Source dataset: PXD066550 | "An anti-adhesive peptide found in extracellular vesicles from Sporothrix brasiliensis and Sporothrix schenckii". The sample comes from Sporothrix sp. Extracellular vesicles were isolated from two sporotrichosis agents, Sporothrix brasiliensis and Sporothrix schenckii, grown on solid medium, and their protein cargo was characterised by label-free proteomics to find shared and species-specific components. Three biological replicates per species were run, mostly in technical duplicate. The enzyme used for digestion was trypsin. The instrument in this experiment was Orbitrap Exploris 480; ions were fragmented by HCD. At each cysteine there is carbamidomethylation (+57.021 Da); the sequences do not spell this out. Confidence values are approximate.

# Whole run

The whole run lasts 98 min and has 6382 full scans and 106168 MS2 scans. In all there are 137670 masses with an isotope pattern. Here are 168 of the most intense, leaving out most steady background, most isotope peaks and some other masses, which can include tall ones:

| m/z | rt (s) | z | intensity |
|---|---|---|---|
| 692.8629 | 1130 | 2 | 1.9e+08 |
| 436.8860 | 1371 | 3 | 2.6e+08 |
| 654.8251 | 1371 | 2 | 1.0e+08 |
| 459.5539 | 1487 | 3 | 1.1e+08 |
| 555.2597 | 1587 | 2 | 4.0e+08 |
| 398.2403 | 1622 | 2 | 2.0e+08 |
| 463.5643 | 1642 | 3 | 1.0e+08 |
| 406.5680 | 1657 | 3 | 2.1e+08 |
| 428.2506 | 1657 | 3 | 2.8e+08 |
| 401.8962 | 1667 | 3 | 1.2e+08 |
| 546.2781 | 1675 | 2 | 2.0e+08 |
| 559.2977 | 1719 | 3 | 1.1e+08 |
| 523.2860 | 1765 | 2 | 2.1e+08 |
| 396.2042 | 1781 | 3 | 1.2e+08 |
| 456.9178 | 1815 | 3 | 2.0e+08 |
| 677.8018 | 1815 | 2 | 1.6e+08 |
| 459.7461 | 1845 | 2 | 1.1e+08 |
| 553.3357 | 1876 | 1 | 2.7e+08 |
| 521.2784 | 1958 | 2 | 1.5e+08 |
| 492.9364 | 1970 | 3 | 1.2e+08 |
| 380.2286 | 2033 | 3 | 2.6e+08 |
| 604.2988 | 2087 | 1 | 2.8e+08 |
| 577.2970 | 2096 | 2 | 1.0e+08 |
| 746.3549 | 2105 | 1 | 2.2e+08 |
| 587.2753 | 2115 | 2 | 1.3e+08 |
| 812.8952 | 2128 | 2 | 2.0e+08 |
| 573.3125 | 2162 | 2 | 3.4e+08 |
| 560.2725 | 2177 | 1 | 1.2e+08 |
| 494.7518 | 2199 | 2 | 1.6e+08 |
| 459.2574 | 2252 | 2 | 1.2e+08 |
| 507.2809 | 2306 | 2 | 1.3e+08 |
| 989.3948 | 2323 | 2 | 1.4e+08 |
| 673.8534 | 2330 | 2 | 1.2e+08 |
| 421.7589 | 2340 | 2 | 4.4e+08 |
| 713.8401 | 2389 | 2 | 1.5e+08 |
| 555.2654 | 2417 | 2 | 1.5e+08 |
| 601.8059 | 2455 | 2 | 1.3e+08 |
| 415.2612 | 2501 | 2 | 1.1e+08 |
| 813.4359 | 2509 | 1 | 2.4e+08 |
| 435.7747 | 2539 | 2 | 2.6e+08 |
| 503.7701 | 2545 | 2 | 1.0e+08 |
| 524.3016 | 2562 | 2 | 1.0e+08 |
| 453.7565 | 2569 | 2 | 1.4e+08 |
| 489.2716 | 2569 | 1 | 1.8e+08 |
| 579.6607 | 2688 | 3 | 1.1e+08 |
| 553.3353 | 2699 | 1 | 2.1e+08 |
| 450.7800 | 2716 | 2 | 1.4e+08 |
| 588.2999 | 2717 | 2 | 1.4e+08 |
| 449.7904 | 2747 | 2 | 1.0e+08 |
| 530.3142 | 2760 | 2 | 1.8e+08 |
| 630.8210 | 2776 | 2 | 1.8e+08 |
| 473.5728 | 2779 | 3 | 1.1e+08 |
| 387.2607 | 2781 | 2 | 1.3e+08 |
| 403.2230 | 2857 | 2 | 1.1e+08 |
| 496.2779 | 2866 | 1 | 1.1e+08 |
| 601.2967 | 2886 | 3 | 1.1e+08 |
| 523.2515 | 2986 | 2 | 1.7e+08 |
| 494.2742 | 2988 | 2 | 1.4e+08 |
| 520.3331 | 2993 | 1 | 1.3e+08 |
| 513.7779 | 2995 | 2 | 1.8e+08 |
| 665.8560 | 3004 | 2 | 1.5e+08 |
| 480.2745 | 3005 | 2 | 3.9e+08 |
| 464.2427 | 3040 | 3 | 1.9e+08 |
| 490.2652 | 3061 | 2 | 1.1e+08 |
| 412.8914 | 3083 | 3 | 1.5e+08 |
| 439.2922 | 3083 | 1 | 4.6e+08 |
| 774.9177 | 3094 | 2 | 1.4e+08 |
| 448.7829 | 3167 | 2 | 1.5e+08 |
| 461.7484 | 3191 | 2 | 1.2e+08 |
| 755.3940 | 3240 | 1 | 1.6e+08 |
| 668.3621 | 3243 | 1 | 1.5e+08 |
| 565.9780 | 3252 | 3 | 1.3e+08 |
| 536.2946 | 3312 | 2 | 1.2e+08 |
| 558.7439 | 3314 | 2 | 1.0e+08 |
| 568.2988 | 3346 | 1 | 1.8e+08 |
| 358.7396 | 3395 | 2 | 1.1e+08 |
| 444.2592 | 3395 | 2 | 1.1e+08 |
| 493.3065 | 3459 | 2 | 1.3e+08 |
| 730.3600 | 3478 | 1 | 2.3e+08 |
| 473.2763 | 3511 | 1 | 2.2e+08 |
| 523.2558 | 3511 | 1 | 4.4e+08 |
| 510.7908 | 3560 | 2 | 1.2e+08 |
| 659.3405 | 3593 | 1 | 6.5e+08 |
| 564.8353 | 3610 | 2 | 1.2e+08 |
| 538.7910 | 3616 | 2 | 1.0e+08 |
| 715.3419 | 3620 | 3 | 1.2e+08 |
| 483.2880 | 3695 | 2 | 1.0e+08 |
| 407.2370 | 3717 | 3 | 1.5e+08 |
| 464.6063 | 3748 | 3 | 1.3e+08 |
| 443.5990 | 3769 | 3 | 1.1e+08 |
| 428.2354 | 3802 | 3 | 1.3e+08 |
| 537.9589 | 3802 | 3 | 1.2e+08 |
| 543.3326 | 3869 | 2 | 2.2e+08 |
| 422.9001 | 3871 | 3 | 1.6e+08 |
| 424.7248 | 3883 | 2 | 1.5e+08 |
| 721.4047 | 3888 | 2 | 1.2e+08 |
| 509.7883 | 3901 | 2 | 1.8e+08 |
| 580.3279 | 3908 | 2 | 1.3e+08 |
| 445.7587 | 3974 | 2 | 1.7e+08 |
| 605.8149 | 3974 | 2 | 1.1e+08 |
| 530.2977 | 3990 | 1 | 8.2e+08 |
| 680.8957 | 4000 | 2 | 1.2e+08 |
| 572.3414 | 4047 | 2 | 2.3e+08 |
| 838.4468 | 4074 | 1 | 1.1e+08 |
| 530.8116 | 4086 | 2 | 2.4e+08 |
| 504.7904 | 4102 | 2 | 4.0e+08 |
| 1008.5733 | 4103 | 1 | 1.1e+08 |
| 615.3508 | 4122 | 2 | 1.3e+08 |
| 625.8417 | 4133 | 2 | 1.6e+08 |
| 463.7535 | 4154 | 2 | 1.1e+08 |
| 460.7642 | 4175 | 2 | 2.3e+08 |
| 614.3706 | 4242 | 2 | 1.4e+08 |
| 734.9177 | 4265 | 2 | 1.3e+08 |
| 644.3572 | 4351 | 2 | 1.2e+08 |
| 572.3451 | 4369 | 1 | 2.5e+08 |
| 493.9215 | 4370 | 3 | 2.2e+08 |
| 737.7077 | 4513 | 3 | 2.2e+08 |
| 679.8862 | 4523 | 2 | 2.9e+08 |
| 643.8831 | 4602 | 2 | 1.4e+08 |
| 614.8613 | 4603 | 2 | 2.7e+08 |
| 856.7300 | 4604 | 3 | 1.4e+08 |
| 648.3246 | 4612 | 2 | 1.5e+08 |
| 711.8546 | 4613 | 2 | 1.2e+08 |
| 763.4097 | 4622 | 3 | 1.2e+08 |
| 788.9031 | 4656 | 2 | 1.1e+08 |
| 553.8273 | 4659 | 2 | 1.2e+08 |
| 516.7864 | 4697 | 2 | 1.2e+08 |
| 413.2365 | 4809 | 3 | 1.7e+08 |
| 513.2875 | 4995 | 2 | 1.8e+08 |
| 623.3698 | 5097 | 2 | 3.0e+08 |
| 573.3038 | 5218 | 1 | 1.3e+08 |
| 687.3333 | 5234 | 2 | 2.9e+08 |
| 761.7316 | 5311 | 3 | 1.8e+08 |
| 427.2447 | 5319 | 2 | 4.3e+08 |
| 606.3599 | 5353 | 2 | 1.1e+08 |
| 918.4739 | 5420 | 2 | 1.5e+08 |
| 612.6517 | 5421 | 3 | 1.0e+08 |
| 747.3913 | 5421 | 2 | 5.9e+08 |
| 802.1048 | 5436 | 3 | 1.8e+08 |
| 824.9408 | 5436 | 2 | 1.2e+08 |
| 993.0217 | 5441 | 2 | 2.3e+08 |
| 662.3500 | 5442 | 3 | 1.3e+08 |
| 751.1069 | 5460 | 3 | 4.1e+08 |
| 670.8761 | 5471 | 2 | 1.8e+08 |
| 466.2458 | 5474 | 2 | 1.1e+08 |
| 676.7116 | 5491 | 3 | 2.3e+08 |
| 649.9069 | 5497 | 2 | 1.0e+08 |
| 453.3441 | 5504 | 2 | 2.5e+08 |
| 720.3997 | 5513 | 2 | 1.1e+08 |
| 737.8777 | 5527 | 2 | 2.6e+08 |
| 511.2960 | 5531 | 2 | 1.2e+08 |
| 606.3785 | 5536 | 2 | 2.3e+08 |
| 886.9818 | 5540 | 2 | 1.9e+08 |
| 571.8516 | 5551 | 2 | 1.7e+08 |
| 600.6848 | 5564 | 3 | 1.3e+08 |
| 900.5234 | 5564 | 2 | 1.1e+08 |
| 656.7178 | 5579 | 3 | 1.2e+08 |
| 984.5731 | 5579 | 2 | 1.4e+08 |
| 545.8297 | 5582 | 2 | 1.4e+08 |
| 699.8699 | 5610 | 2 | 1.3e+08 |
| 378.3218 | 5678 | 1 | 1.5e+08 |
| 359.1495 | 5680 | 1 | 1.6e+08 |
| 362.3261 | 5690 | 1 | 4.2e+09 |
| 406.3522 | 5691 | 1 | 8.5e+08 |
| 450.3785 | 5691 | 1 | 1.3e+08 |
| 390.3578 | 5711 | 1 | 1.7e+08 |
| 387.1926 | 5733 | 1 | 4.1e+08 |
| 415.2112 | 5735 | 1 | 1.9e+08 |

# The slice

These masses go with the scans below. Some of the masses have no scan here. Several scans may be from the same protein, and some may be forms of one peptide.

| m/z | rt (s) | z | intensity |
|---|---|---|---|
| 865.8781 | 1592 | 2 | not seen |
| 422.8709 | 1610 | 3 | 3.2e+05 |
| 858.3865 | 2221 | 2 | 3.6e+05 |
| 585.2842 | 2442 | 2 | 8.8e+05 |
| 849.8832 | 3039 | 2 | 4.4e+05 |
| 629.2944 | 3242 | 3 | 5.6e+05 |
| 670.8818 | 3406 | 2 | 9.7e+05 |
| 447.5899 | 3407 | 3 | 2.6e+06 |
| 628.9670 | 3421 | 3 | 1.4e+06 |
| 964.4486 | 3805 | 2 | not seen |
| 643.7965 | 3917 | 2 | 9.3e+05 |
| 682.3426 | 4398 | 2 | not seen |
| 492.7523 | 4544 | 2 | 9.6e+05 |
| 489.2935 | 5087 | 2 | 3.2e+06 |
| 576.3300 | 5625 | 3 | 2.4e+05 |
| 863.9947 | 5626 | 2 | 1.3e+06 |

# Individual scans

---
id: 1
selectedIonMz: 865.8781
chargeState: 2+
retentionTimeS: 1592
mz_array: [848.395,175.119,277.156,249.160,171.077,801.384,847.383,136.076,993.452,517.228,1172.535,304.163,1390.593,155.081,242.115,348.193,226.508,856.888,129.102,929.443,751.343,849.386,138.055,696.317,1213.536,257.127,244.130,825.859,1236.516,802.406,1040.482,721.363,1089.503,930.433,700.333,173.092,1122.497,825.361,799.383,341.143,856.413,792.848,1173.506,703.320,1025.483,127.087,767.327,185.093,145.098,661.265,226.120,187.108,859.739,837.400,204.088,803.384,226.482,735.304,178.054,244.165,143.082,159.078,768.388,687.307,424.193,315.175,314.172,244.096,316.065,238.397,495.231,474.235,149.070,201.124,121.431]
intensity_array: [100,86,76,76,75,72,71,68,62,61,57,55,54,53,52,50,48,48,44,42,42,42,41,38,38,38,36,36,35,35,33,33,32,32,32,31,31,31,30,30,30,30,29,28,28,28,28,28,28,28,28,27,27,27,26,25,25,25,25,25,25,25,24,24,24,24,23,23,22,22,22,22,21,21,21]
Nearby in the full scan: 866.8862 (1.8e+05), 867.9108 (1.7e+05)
Leading candidate: LYAM[Oxidation]NEQNM[Oxidation]NSVER - 0.99
Annotation: Imm-Y = 136.076 | y1 = 175.119 | a2 = 249.160 | b2 = 277.156 | y2 = 304.163 | b3 = 348.193 | y7-H2O++ = 424.193 | b4 = 495.231 | y6 = 751.343 | y7-CH4SO = 801.384 | y7-H2O = 847.383 | y8-CH4SO = 929.443 | y8 = 993.452 | y9 = 1122.497 | y10-CH4SO = 1172.535

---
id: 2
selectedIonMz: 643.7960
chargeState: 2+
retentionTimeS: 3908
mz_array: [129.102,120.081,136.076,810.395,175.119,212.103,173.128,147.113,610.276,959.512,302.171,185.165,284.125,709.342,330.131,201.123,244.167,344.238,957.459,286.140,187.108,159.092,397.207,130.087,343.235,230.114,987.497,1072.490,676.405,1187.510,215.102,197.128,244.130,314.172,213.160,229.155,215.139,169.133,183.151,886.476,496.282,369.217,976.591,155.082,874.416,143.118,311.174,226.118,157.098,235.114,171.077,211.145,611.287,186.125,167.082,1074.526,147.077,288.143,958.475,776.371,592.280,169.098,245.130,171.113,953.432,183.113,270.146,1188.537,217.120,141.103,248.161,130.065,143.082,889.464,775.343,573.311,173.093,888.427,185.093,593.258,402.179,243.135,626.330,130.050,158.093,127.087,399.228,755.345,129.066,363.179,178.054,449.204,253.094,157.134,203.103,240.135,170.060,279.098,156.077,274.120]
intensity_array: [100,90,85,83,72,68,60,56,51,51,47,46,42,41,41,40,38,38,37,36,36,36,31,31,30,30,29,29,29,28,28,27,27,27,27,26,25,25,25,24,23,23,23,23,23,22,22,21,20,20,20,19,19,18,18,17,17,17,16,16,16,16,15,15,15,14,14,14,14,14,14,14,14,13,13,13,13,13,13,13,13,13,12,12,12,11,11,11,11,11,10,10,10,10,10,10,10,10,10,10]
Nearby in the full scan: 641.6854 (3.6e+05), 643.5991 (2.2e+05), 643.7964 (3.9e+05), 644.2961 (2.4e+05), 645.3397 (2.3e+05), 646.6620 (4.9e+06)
Leading candidate: VDDFTVCFQR - 0.99
Annotation: Imm-F = 120.081 | y1-NH3 = 158.093 | y1 = 175.119 | a2 = 187.108 | b2 = 215.102 | b3 = 330.131 | y4-NH3 = 593.258 | y4 = 610.276 | y5 = 709.342 | y6 = 810.395 | y7 = 957.459 | y8 = 1072.490 | y9 = 1187.510

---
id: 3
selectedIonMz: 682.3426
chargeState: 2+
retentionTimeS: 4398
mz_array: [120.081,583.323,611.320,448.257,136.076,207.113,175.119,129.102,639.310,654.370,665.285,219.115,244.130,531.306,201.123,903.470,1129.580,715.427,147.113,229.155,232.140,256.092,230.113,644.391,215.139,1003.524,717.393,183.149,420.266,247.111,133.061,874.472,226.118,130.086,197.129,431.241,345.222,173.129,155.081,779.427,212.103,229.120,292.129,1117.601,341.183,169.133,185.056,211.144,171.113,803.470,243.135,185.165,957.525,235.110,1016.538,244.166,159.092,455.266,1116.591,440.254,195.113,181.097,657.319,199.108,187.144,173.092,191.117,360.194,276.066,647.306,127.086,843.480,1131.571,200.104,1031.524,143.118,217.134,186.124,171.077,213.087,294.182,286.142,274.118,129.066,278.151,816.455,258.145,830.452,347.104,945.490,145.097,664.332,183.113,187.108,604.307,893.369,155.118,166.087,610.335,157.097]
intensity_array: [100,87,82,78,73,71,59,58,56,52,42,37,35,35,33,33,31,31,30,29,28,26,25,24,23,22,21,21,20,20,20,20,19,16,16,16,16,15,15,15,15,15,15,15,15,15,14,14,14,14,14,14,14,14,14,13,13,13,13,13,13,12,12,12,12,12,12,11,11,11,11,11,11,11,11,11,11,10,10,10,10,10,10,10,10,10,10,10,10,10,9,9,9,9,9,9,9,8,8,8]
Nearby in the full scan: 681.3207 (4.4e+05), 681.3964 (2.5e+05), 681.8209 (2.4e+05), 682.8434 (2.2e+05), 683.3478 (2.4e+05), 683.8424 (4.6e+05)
Leading candidate: SFGDNQALWIGR - 0.99
Annotation: Imm-F = 120.081 | Imm-W = 159.092 | y1 = 175.119 | a2 = 207.113 | y2 = 232.140 | b2 = 235.110 | b3-H2O = 274.118 | b3 = 292.129 | y3 = 345.222 | y4 = 531.306 | y5 = 644.391 | y6 = 715.427 | y7 = 843.480 | y8 = 957.525 | y10 = 1129.580

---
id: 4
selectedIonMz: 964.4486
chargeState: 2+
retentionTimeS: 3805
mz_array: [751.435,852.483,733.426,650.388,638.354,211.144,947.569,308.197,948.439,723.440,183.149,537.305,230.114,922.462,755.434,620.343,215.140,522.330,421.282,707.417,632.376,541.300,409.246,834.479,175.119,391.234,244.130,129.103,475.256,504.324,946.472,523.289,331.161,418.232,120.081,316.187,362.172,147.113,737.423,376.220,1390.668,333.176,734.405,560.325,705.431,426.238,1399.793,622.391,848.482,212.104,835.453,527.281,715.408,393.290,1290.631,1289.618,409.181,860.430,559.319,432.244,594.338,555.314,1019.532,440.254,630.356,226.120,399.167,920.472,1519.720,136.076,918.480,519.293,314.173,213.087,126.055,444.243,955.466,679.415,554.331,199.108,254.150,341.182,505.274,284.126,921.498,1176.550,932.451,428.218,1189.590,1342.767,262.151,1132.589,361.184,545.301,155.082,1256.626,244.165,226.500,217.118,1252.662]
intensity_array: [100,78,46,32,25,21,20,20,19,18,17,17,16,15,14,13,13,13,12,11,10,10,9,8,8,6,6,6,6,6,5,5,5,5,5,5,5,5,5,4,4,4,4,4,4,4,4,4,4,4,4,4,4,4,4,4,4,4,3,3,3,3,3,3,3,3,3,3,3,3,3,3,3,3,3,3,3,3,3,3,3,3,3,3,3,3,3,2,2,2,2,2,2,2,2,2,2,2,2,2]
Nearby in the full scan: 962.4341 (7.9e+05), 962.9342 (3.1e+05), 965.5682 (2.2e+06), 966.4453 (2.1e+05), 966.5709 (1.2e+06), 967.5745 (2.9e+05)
Leading candidate: [Carbamyl]-DLHETLDNGDETLVGEK - 0.30 or something unlisted - 0.70
Annotation: y1-H2O = 129.103 | y1 = 147.113 | a2 = 244.130 | y3 = 333.176 | b3 = 409.181 | y4 = 432.244 | y11 = 1176.550 | y12 = 1289.618 | y12 M+1 = 1290.631 | y13 = 1390.668 | y14 = 1519.720

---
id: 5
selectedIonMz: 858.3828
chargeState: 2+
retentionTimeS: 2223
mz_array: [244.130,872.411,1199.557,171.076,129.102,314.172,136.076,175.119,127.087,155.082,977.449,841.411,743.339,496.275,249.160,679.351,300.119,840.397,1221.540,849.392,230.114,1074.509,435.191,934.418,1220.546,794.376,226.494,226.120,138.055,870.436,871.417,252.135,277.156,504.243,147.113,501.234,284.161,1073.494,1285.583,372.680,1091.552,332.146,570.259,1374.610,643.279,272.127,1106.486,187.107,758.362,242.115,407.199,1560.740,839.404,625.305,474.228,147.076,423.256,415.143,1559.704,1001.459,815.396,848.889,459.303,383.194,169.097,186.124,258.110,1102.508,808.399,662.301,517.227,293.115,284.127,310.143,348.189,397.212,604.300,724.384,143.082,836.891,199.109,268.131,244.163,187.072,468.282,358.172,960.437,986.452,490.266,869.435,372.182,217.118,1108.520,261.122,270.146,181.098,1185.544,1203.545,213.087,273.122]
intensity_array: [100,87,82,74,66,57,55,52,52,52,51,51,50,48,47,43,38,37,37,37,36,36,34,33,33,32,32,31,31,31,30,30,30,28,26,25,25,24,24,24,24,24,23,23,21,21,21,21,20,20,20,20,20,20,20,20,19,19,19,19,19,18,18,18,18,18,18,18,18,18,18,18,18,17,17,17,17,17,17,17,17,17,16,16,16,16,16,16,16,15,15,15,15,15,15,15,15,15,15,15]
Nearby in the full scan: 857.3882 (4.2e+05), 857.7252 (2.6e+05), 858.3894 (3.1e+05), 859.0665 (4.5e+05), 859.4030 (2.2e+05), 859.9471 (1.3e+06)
Leading candidate: LYAM[Oxidation]NEQNMNSVER as its M+1 isotope - 0.90
Annotation: Imm-Y = 136.076 | y1 = 175.119 | a2 = 249.160 | b2 = 277.156 | b3 = 348.189 | y4 = 490.266 | y5 = 604.300 | precursor-H2O++ = 848.889 | y7 = 849.392 | y8-NH3 = 960.437 | y8 = 977.449 | y9 = 1106.486 | y10 = 1220.546 | y10 M+1 = 1221.540 | y12-CH4SO = 1374.610

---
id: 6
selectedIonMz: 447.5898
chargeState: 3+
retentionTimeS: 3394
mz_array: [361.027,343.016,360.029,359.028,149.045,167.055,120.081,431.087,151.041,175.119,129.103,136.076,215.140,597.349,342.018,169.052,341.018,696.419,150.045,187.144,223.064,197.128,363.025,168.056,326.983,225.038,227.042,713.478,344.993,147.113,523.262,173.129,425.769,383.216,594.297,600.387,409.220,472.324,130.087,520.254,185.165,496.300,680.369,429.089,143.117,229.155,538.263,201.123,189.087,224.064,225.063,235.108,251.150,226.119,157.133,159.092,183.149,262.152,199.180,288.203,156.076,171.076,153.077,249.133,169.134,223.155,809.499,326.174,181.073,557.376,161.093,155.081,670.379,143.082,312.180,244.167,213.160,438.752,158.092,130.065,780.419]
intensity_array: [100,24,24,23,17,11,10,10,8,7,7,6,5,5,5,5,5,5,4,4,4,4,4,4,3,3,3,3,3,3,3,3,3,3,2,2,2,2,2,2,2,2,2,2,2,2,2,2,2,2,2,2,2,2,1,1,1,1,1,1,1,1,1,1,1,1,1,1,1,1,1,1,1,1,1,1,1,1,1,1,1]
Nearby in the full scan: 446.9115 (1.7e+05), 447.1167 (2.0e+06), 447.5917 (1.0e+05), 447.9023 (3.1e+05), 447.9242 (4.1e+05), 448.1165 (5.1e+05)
Leading candidate: ELTSTIVTIAHR - 0.90
Annotation: y1-NH3 = 158.092 | y1 = 175.119 | a2 = 215.140 | y2 = 312.180 | b3-H2O = 326.174 | y3 = 383.216 | y4 = 496.300 | y5 = 597.349 | y6 = 696.419 | y7 = 809.499
Another precursor seems to contribute: ETHLGPLANFSR/3 at m/z 447.90, with y2 = 262.152 | y3 = 409.220 | y4 = 523.262 | b5 = 538.263 | y5 = 594.297

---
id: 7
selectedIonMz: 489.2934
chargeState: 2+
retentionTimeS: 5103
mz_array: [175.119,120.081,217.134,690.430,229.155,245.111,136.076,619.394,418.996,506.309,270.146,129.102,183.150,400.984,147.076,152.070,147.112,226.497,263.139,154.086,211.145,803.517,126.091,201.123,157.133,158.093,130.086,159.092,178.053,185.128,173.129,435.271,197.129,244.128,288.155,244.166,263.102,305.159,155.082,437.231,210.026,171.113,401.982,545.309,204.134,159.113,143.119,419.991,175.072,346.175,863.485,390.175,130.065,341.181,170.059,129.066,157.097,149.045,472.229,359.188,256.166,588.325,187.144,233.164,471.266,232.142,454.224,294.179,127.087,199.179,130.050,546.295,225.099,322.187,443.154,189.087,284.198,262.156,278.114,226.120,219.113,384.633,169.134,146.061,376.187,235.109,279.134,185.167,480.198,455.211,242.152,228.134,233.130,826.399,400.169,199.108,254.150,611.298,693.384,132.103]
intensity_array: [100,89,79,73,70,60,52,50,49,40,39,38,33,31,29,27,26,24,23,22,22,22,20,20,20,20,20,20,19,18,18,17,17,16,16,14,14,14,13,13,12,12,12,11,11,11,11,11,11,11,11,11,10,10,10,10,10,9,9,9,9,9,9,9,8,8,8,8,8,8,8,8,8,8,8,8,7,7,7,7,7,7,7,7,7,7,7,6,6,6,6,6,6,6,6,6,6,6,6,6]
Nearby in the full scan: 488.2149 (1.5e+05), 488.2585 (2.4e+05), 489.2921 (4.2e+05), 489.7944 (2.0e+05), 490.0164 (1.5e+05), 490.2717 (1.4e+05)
Leading candidate: SSLALALFR - 0.99
Annotation: Imm-F = 120.081 | a2 = 147.076 | y1-NH3 = 158.093 | b2 = 175.072 | y1 = 175.119 | int(ALA) = 256.166 | b3-H2O = 270.146 | b3 = 288.155 | y2-NH3 = 305.159 | y2 = 322.187 | b4-H2O = 341.181 | y3 = 435.271 | y4 = 506.309 | y5 = 619.394 | y6 = 690.430 | y7 = 803.517

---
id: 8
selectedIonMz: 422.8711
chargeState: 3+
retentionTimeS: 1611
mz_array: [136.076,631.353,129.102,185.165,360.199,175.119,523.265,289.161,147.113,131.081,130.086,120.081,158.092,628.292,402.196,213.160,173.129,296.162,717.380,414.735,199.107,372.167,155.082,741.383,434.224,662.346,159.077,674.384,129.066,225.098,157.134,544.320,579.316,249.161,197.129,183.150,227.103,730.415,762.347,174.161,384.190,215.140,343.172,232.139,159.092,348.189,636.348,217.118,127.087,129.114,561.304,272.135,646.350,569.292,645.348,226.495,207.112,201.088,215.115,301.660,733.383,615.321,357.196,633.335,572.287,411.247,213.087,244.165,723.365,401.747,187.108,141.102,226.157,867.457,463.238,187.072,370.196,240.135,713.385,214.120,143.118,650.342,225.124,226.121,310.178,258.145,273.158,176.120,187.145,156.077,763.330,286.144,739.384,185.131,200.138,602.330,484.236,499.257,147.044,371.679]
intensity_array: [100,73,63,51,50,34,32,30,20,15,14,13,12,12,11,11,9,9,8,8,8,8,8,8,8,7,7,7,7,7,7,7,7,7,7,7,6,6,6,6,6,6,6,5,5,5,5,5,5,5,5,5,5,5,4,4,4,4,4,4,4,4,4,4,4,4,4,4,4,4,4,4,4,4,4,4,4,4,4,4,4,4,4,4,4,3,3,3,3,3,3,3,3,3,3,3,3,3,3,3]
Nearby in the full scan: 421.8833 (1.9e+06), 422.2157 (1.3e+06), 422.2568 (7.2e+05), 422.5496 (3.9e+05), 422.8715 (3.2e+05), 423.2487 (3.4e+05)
Leading candidate: no peptide assigned

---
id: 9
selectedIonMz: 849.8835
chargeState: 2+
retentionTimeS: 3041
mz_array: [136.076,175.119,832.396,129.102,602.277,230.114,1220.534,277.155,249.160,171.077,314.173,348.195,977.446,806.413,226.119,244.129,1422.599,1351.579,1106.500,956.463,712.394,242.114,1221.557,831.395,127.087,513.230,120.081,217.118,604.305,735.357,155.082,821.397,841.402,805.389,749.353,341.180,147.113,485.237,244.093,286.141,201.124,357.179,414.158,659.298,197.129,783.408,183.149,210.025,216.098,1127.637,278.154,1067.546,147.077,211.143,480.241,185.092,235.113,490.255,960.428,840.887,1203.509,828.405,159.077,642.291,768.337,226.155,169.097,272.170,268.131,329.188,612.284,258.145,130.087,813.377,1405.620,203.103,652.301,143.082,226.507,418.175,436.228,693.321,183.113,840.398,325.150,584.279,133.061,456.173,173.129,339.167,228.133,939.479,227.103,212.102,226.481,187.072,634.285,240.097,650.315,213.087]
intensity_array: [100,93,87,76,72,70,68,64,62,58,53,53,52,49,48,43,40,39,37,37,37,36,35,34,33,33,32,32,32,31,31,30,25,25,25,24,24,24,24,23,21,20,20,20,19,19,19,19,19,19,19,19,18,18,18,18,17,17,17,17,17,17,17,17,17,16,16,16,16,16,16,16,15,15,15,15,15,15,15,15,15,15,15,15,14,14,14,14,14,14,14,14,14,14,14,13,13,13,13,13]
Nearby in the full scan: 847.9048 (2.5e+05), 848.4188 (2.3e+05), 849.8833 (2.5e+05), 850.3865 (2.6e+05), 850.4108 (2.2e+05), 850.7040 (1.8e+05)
Relative to scan 1, the neutral mass is about 31.99 Da lighter. Recurring here: scan 1's b2, b3 and y1.
Leading candidate: LYAMNEQNMNSVER - 0.99
Annotation: Imm-Y = 136.076 | y1 = 175.119 | a2 = 249.160 | b2 = 277.155 | b3 = 348.195 | y4 = 490.255 | y5 = 604.305 | y6 = 735.357 | precursor-H2O++ = 840.887 | y8-NH3 = 960.428 | y8 = 977.446 | y9 = 1106.500 | y10-NH3 = 1203.509 | y10 = 1220.534 | y11 = 1351.579 | y12 = 1422.599

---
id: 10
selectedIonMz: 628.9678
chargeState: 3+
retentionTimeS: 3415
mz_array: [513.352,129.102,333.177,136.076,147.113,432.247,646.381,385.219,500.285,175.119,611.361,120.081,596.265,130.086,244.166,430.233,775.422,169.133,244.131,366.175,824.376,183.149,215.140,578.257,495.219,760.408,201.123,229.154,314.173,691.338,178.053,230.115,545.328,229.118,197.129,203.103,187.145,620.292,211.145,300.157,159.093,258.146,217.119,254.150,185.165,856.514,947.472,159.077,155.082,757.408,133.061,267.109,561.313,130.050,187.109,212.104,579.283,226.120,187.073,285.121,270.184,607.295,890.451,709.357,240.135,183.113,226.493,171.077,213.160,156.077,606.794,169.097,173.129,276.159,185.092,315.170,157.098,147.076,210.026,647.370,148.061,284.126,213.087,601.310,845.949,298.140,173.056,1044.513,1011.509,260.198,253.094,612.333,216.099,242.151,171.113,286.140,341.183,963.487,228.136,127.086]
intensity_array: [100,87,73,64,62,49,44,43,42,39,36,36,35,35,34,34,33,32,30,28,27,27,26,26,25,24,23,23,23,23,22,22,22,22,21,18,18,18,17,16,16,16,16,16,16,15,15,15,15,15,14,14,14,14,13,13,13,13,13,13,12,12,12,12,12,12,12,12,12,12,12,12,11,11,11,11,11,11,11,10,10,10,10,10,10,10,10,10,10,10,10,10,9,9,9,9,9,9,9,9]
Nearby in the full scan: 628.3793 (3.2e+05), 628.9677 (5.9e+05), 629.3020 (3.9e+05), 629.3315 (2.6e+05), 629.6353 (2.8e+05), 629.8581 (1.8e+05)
Leading candidate: DLHETLDNGDETLVGEK - 0.99
Annotation: y1-H2O = 129.102 | y1-NH3 = 130.086 | y1 = 147.113 | a2 = 201.123 | b2 = 229.118 | y2-H2O = 258.146 | y2 = 276.159 | int(VGE) = 286.140 | y3-H2O = 315.170 | y3 = 333.177 | b3 = 366.175 | y4 = 432.247 | b4 = 495.219 | y5 = 545.328 | b5-H2O = 578.257 | b5 = 596.265 | y6 = 646.381 | b6-H2O = 691.338 | b6 = 709.357 | y7-H2O = 757.408 | y7 = 775.422 | b7 = 824.376 | y8 = 890.451 | y9 = 947.472

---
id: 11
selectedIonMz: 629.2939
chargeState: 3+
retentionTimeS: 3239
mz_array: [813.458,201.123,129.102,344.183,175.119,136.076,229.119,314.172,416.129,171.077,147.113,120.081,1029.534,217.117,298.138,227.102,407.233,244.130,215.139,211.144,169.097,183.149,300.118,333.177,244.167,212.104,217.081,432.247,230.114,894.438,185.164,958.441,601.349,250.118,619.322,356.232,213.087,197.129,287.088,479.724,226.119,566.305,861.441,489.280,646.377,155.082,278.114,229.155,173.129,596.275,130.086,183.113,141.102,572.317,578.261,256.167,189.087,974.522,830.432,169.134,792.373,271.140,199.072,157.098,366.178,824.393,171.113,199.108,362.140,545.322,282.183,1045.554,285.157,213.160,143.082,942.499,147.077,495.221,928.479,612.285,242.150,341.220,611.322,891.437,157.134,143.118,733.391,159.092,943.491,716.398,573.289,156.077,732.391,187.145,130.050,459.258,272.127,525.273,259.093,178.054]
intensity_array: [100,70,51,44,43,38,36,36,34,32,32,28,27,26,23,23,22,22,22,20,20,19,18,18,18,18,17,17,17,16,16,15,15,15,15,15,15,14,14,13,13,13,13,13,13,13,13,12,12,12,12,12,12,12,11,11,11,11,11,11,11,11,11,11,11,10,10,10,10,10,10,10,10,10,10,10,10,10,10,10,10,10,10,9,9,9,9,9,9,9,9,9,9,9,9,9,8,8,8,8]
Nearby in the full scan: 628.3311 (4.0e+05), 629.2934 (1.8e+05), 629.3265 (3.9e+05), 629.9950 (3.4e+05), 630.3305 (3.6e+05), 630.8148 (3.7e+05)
Compared with scan 10, the neutral mass is about 0.98 Da heavier. Recurring here: scan 10's b2, b3, b4, b5, y1, y3, y4 and y6.
Leading candidate: DLHETLDN[Deamidated]GDETLVGEK - 0.90
Annotation: y1-H2O = 129.102 | y1-NH3 = 130.086 | y1 = 147.113 | a2 = 201.123 | b2 = 229.119 | y3 = 333.177 | b3 = 366.178 | y4 = 432.247 | b4 = 495.221 | b5-H2O = 578.261 | b5 = 596.275 | y6 = 646.377

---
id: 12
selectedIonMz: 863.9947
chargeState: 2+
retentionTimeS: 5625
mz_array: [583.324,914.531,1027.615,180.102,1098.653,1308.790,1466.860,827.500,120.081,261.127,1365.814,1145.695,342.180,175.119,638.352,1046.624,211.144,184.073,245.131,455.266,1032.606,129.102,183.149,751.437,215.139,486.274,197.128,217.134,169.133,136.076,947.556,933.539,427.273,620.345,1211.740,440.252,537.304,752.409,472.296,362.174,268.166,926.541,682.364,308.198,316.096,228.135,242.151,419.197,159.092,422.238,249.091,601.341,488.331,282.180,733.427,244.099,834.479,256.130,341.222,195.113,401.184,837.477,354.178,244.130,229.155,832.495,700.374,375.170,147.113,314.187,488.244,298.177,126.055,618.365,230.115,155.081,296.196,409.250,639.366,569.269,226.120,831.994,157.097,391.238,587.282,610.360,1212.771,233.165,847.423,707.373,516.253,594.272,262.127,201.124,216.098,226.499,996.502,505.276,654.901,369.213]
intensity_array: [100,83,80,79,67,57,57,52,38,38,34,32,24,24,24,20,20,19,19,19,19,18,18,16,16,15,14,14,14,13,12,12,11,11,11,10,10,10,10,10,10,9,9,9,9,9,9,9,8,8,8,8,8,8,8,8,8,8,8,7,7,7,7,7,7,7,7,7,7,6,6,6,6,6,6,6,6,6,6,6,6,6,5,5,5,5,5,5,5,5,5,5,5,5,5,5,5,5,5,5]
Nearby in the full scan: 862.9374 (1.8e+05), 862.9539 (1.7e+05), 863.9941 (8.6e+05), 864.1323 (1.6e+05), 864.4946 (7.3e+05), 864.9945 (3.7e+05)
Leading candidate: IM[Oxidation]TGPLALSPLESLLR - 0.99
Annotation: y1 = 175.119 | b2-CH4SO = 197.128 | int(TGP) = 256.130 | b2 = 261.127 | int(GPL) = 268.166 | int(PLA) = 282.180 | b3-CH4SO = 298.177 | b3 = 362.174 | int(TGPL) = 369.213 | b4-H2O = 401.184 | b4 = 419.197 | b5 = 516.253 | y12++ = 654.901 | b7-H2O = 682.364 | b7 = 700.374 | y7 = 827.500 | precursor-CH4SO++ = 831.994 | precursor-CH4SO++ M+1 = 832.495 | y8 = 914.531 | b10-CH4SO = 933.539 | y9 = 1027.615 | b11-CH4SO = 1046.624 | y10 = 1098.653 | y11 = 1211.740 | y12 = 1308.790 | y13 = 1365.814 | y14 = 1466.860

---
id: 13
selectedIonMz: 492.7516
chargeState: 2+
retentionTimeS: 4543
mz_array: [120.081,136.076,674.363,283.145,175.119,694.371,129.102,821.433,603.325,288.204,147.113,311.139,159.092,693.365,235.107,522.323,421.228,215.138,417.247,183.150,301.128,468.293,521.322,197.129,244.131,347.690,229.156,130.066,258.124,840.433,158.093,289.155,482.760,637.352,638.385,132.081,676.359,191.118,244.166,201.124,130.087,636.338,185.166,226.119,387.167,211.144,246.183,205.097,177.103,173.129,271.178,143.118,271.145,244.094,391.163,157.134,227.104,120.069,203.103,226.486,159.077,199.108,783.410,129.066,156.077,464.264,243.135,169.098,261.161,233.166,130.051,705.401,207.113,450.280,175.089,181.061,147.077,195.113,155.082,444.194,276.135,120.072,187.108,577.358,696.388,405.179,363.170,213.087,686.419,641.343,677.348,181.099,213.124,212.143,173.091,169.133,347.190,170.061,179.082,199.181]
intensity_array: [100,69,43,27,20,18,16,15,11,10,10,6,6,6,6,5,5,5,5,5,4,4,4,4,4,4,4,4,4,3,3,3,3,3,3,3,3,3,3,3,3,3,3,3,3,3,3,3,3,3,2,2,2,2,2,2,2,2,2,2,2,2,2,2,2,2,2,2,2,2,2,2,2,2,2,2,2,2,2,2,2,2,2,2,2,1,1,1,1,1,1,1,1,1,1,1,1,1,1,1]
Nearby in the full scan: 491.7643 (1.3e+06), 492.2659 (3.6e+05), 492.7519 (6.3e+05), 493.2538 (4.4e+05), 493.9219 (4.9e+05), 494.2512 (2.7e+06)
Leading candidate: YFAWELR - 0.95
Annotation: Imm-F = 120.081 | Imm-Y = 136.076 | y1-NH3 = 158.093 | Imm-W = 159.092 | y1 = 175.119 | int(EL-CO) = 215.138 | int(EL) = 243.135 | int(AW) = 258.124 | y2-NH3 = 271.178 | a2 = 283.145 | y2 = 288.204 | b2 = 311.139 | int(AWE) = 387.167 | y3 = 417.247 | y4 = 603.325 | y5 = 674.363 | y6 = 821.433

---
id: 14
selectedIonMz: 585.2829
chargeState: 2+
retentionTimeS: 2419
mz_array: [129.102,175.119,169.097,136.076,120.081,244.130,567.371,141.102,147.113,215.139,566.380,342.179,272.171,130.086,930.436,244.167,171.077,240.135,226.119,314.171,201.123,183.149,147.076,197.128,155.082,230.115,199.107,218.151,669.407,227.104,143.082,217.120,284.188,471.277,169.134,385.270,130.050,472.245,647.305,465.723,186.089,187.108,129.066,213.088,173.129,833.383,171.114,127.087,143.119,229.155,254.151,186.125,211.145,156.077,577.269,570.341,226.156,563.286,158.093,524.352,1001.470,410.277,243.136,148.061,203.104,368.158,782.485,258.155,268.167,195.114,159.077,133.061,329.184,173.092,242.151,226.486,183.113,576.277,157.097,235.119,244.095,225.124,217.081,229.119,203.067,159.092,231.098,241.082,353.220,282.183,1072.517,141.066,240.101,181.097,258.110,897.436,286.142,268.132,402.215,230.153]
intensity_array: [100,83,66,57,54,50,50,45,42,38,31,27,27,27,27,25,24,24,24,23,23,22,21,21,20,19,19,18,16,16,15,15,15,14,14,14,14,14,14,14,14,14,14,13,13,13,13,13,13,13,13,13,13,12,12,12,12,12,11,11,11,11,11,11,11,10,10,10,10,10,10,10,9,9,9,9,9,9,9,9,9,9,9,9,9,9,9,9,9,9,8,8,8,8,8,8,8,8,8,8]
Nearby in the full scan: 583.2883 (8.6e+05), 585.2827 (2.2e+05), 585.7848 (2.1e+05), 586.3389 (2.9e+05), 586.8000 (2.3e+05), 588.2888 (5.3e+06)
Leading candidate: PAAPWDDGAAAK - 0.99
Annotation: y1-H2O = 129.102 | y1-NH3 = 130.086 | a2 = 141.102 | y1 = 147.113 | Imm-W = 159.092 | b2 = 169.097 | y2-NH3 = 201.123 | y2 = 218.151 | b3 = 240.135 | y9++ = 465.723 | precursor-H2O++ = 576.277 | y7 = 647.305 | y8 = 833.383 | y9 = 930.436 | y10 = 1001.470 | y11 = 1072.517

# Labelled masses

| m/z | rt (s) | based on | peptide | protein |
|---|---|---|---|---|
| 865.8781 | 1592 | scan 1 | LYAM[Oxidation]NEQNM[Oxidation]NSVER | YBT1 |
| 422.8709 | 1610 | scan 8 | unknown | - |
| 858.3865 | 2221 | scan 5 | LYAM[Oxidation]NEQNMNSVER as its M+1 isotope | YBT1 |
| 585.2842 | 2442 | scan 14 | PAAPWDDGAAAK | ERG27 |
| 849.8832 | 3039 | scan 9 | LYAMNEQNMNSVER | YBT1 |
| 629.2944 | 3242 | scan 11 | DLHETLDN[Deamidated]GDETLVGEK | a variant or close relative of YBT1 |
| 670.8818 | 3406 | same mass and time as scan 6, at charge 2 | ELTSTIVTIAHR | YBT1 |
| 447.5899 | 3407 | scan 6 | ELTSTIVTIAHR | YBT1 |
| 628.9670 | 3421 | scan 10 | DLHETLDNGDETLVGEK | a variant or close relative of YBT1 |
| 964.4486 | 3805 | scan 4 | [Carbamyl]-DLHETLDNGDETLVGEK (only a guess) | a variant or close relative of YBT1, if the peptide is right |
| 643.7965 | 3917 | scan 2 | VDDFTVCFQR | YBT1 |
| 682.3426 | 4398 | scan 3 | SFGDNQALWIGR | a variant or close relative of YBT1 |
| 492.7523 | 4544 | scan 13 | YFAWELR | YBT1 |
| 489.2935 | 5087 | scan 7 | SSLALALFR | YBT1 |
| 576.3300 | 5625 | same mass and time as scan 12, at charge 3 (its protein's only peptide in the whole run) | IM[Oxidation]TGPLALSPLESLLR | Sugar phosphate transporter domain-containing protein (A0ABP0CM26) (rests on one peptide) |
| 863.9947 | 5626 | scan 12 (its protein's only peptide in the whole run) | IM[Oxidation]TGPLALSPLESLLR | Sugar phosphate transporter domain-containing protein (A0ABP0CM26) (rests on one peptide) |

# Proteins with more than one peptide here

- Scans 1, 2, 3, 5, 6, 7, 9, 10, 11 and 13: 7 peptides of Transporter of the ATP-binding cassette (ABC) (YBT1, A0ABP0BUM0, Sporothrix eucalyptigena) or of its close relatives. Scan 4 may belong here too.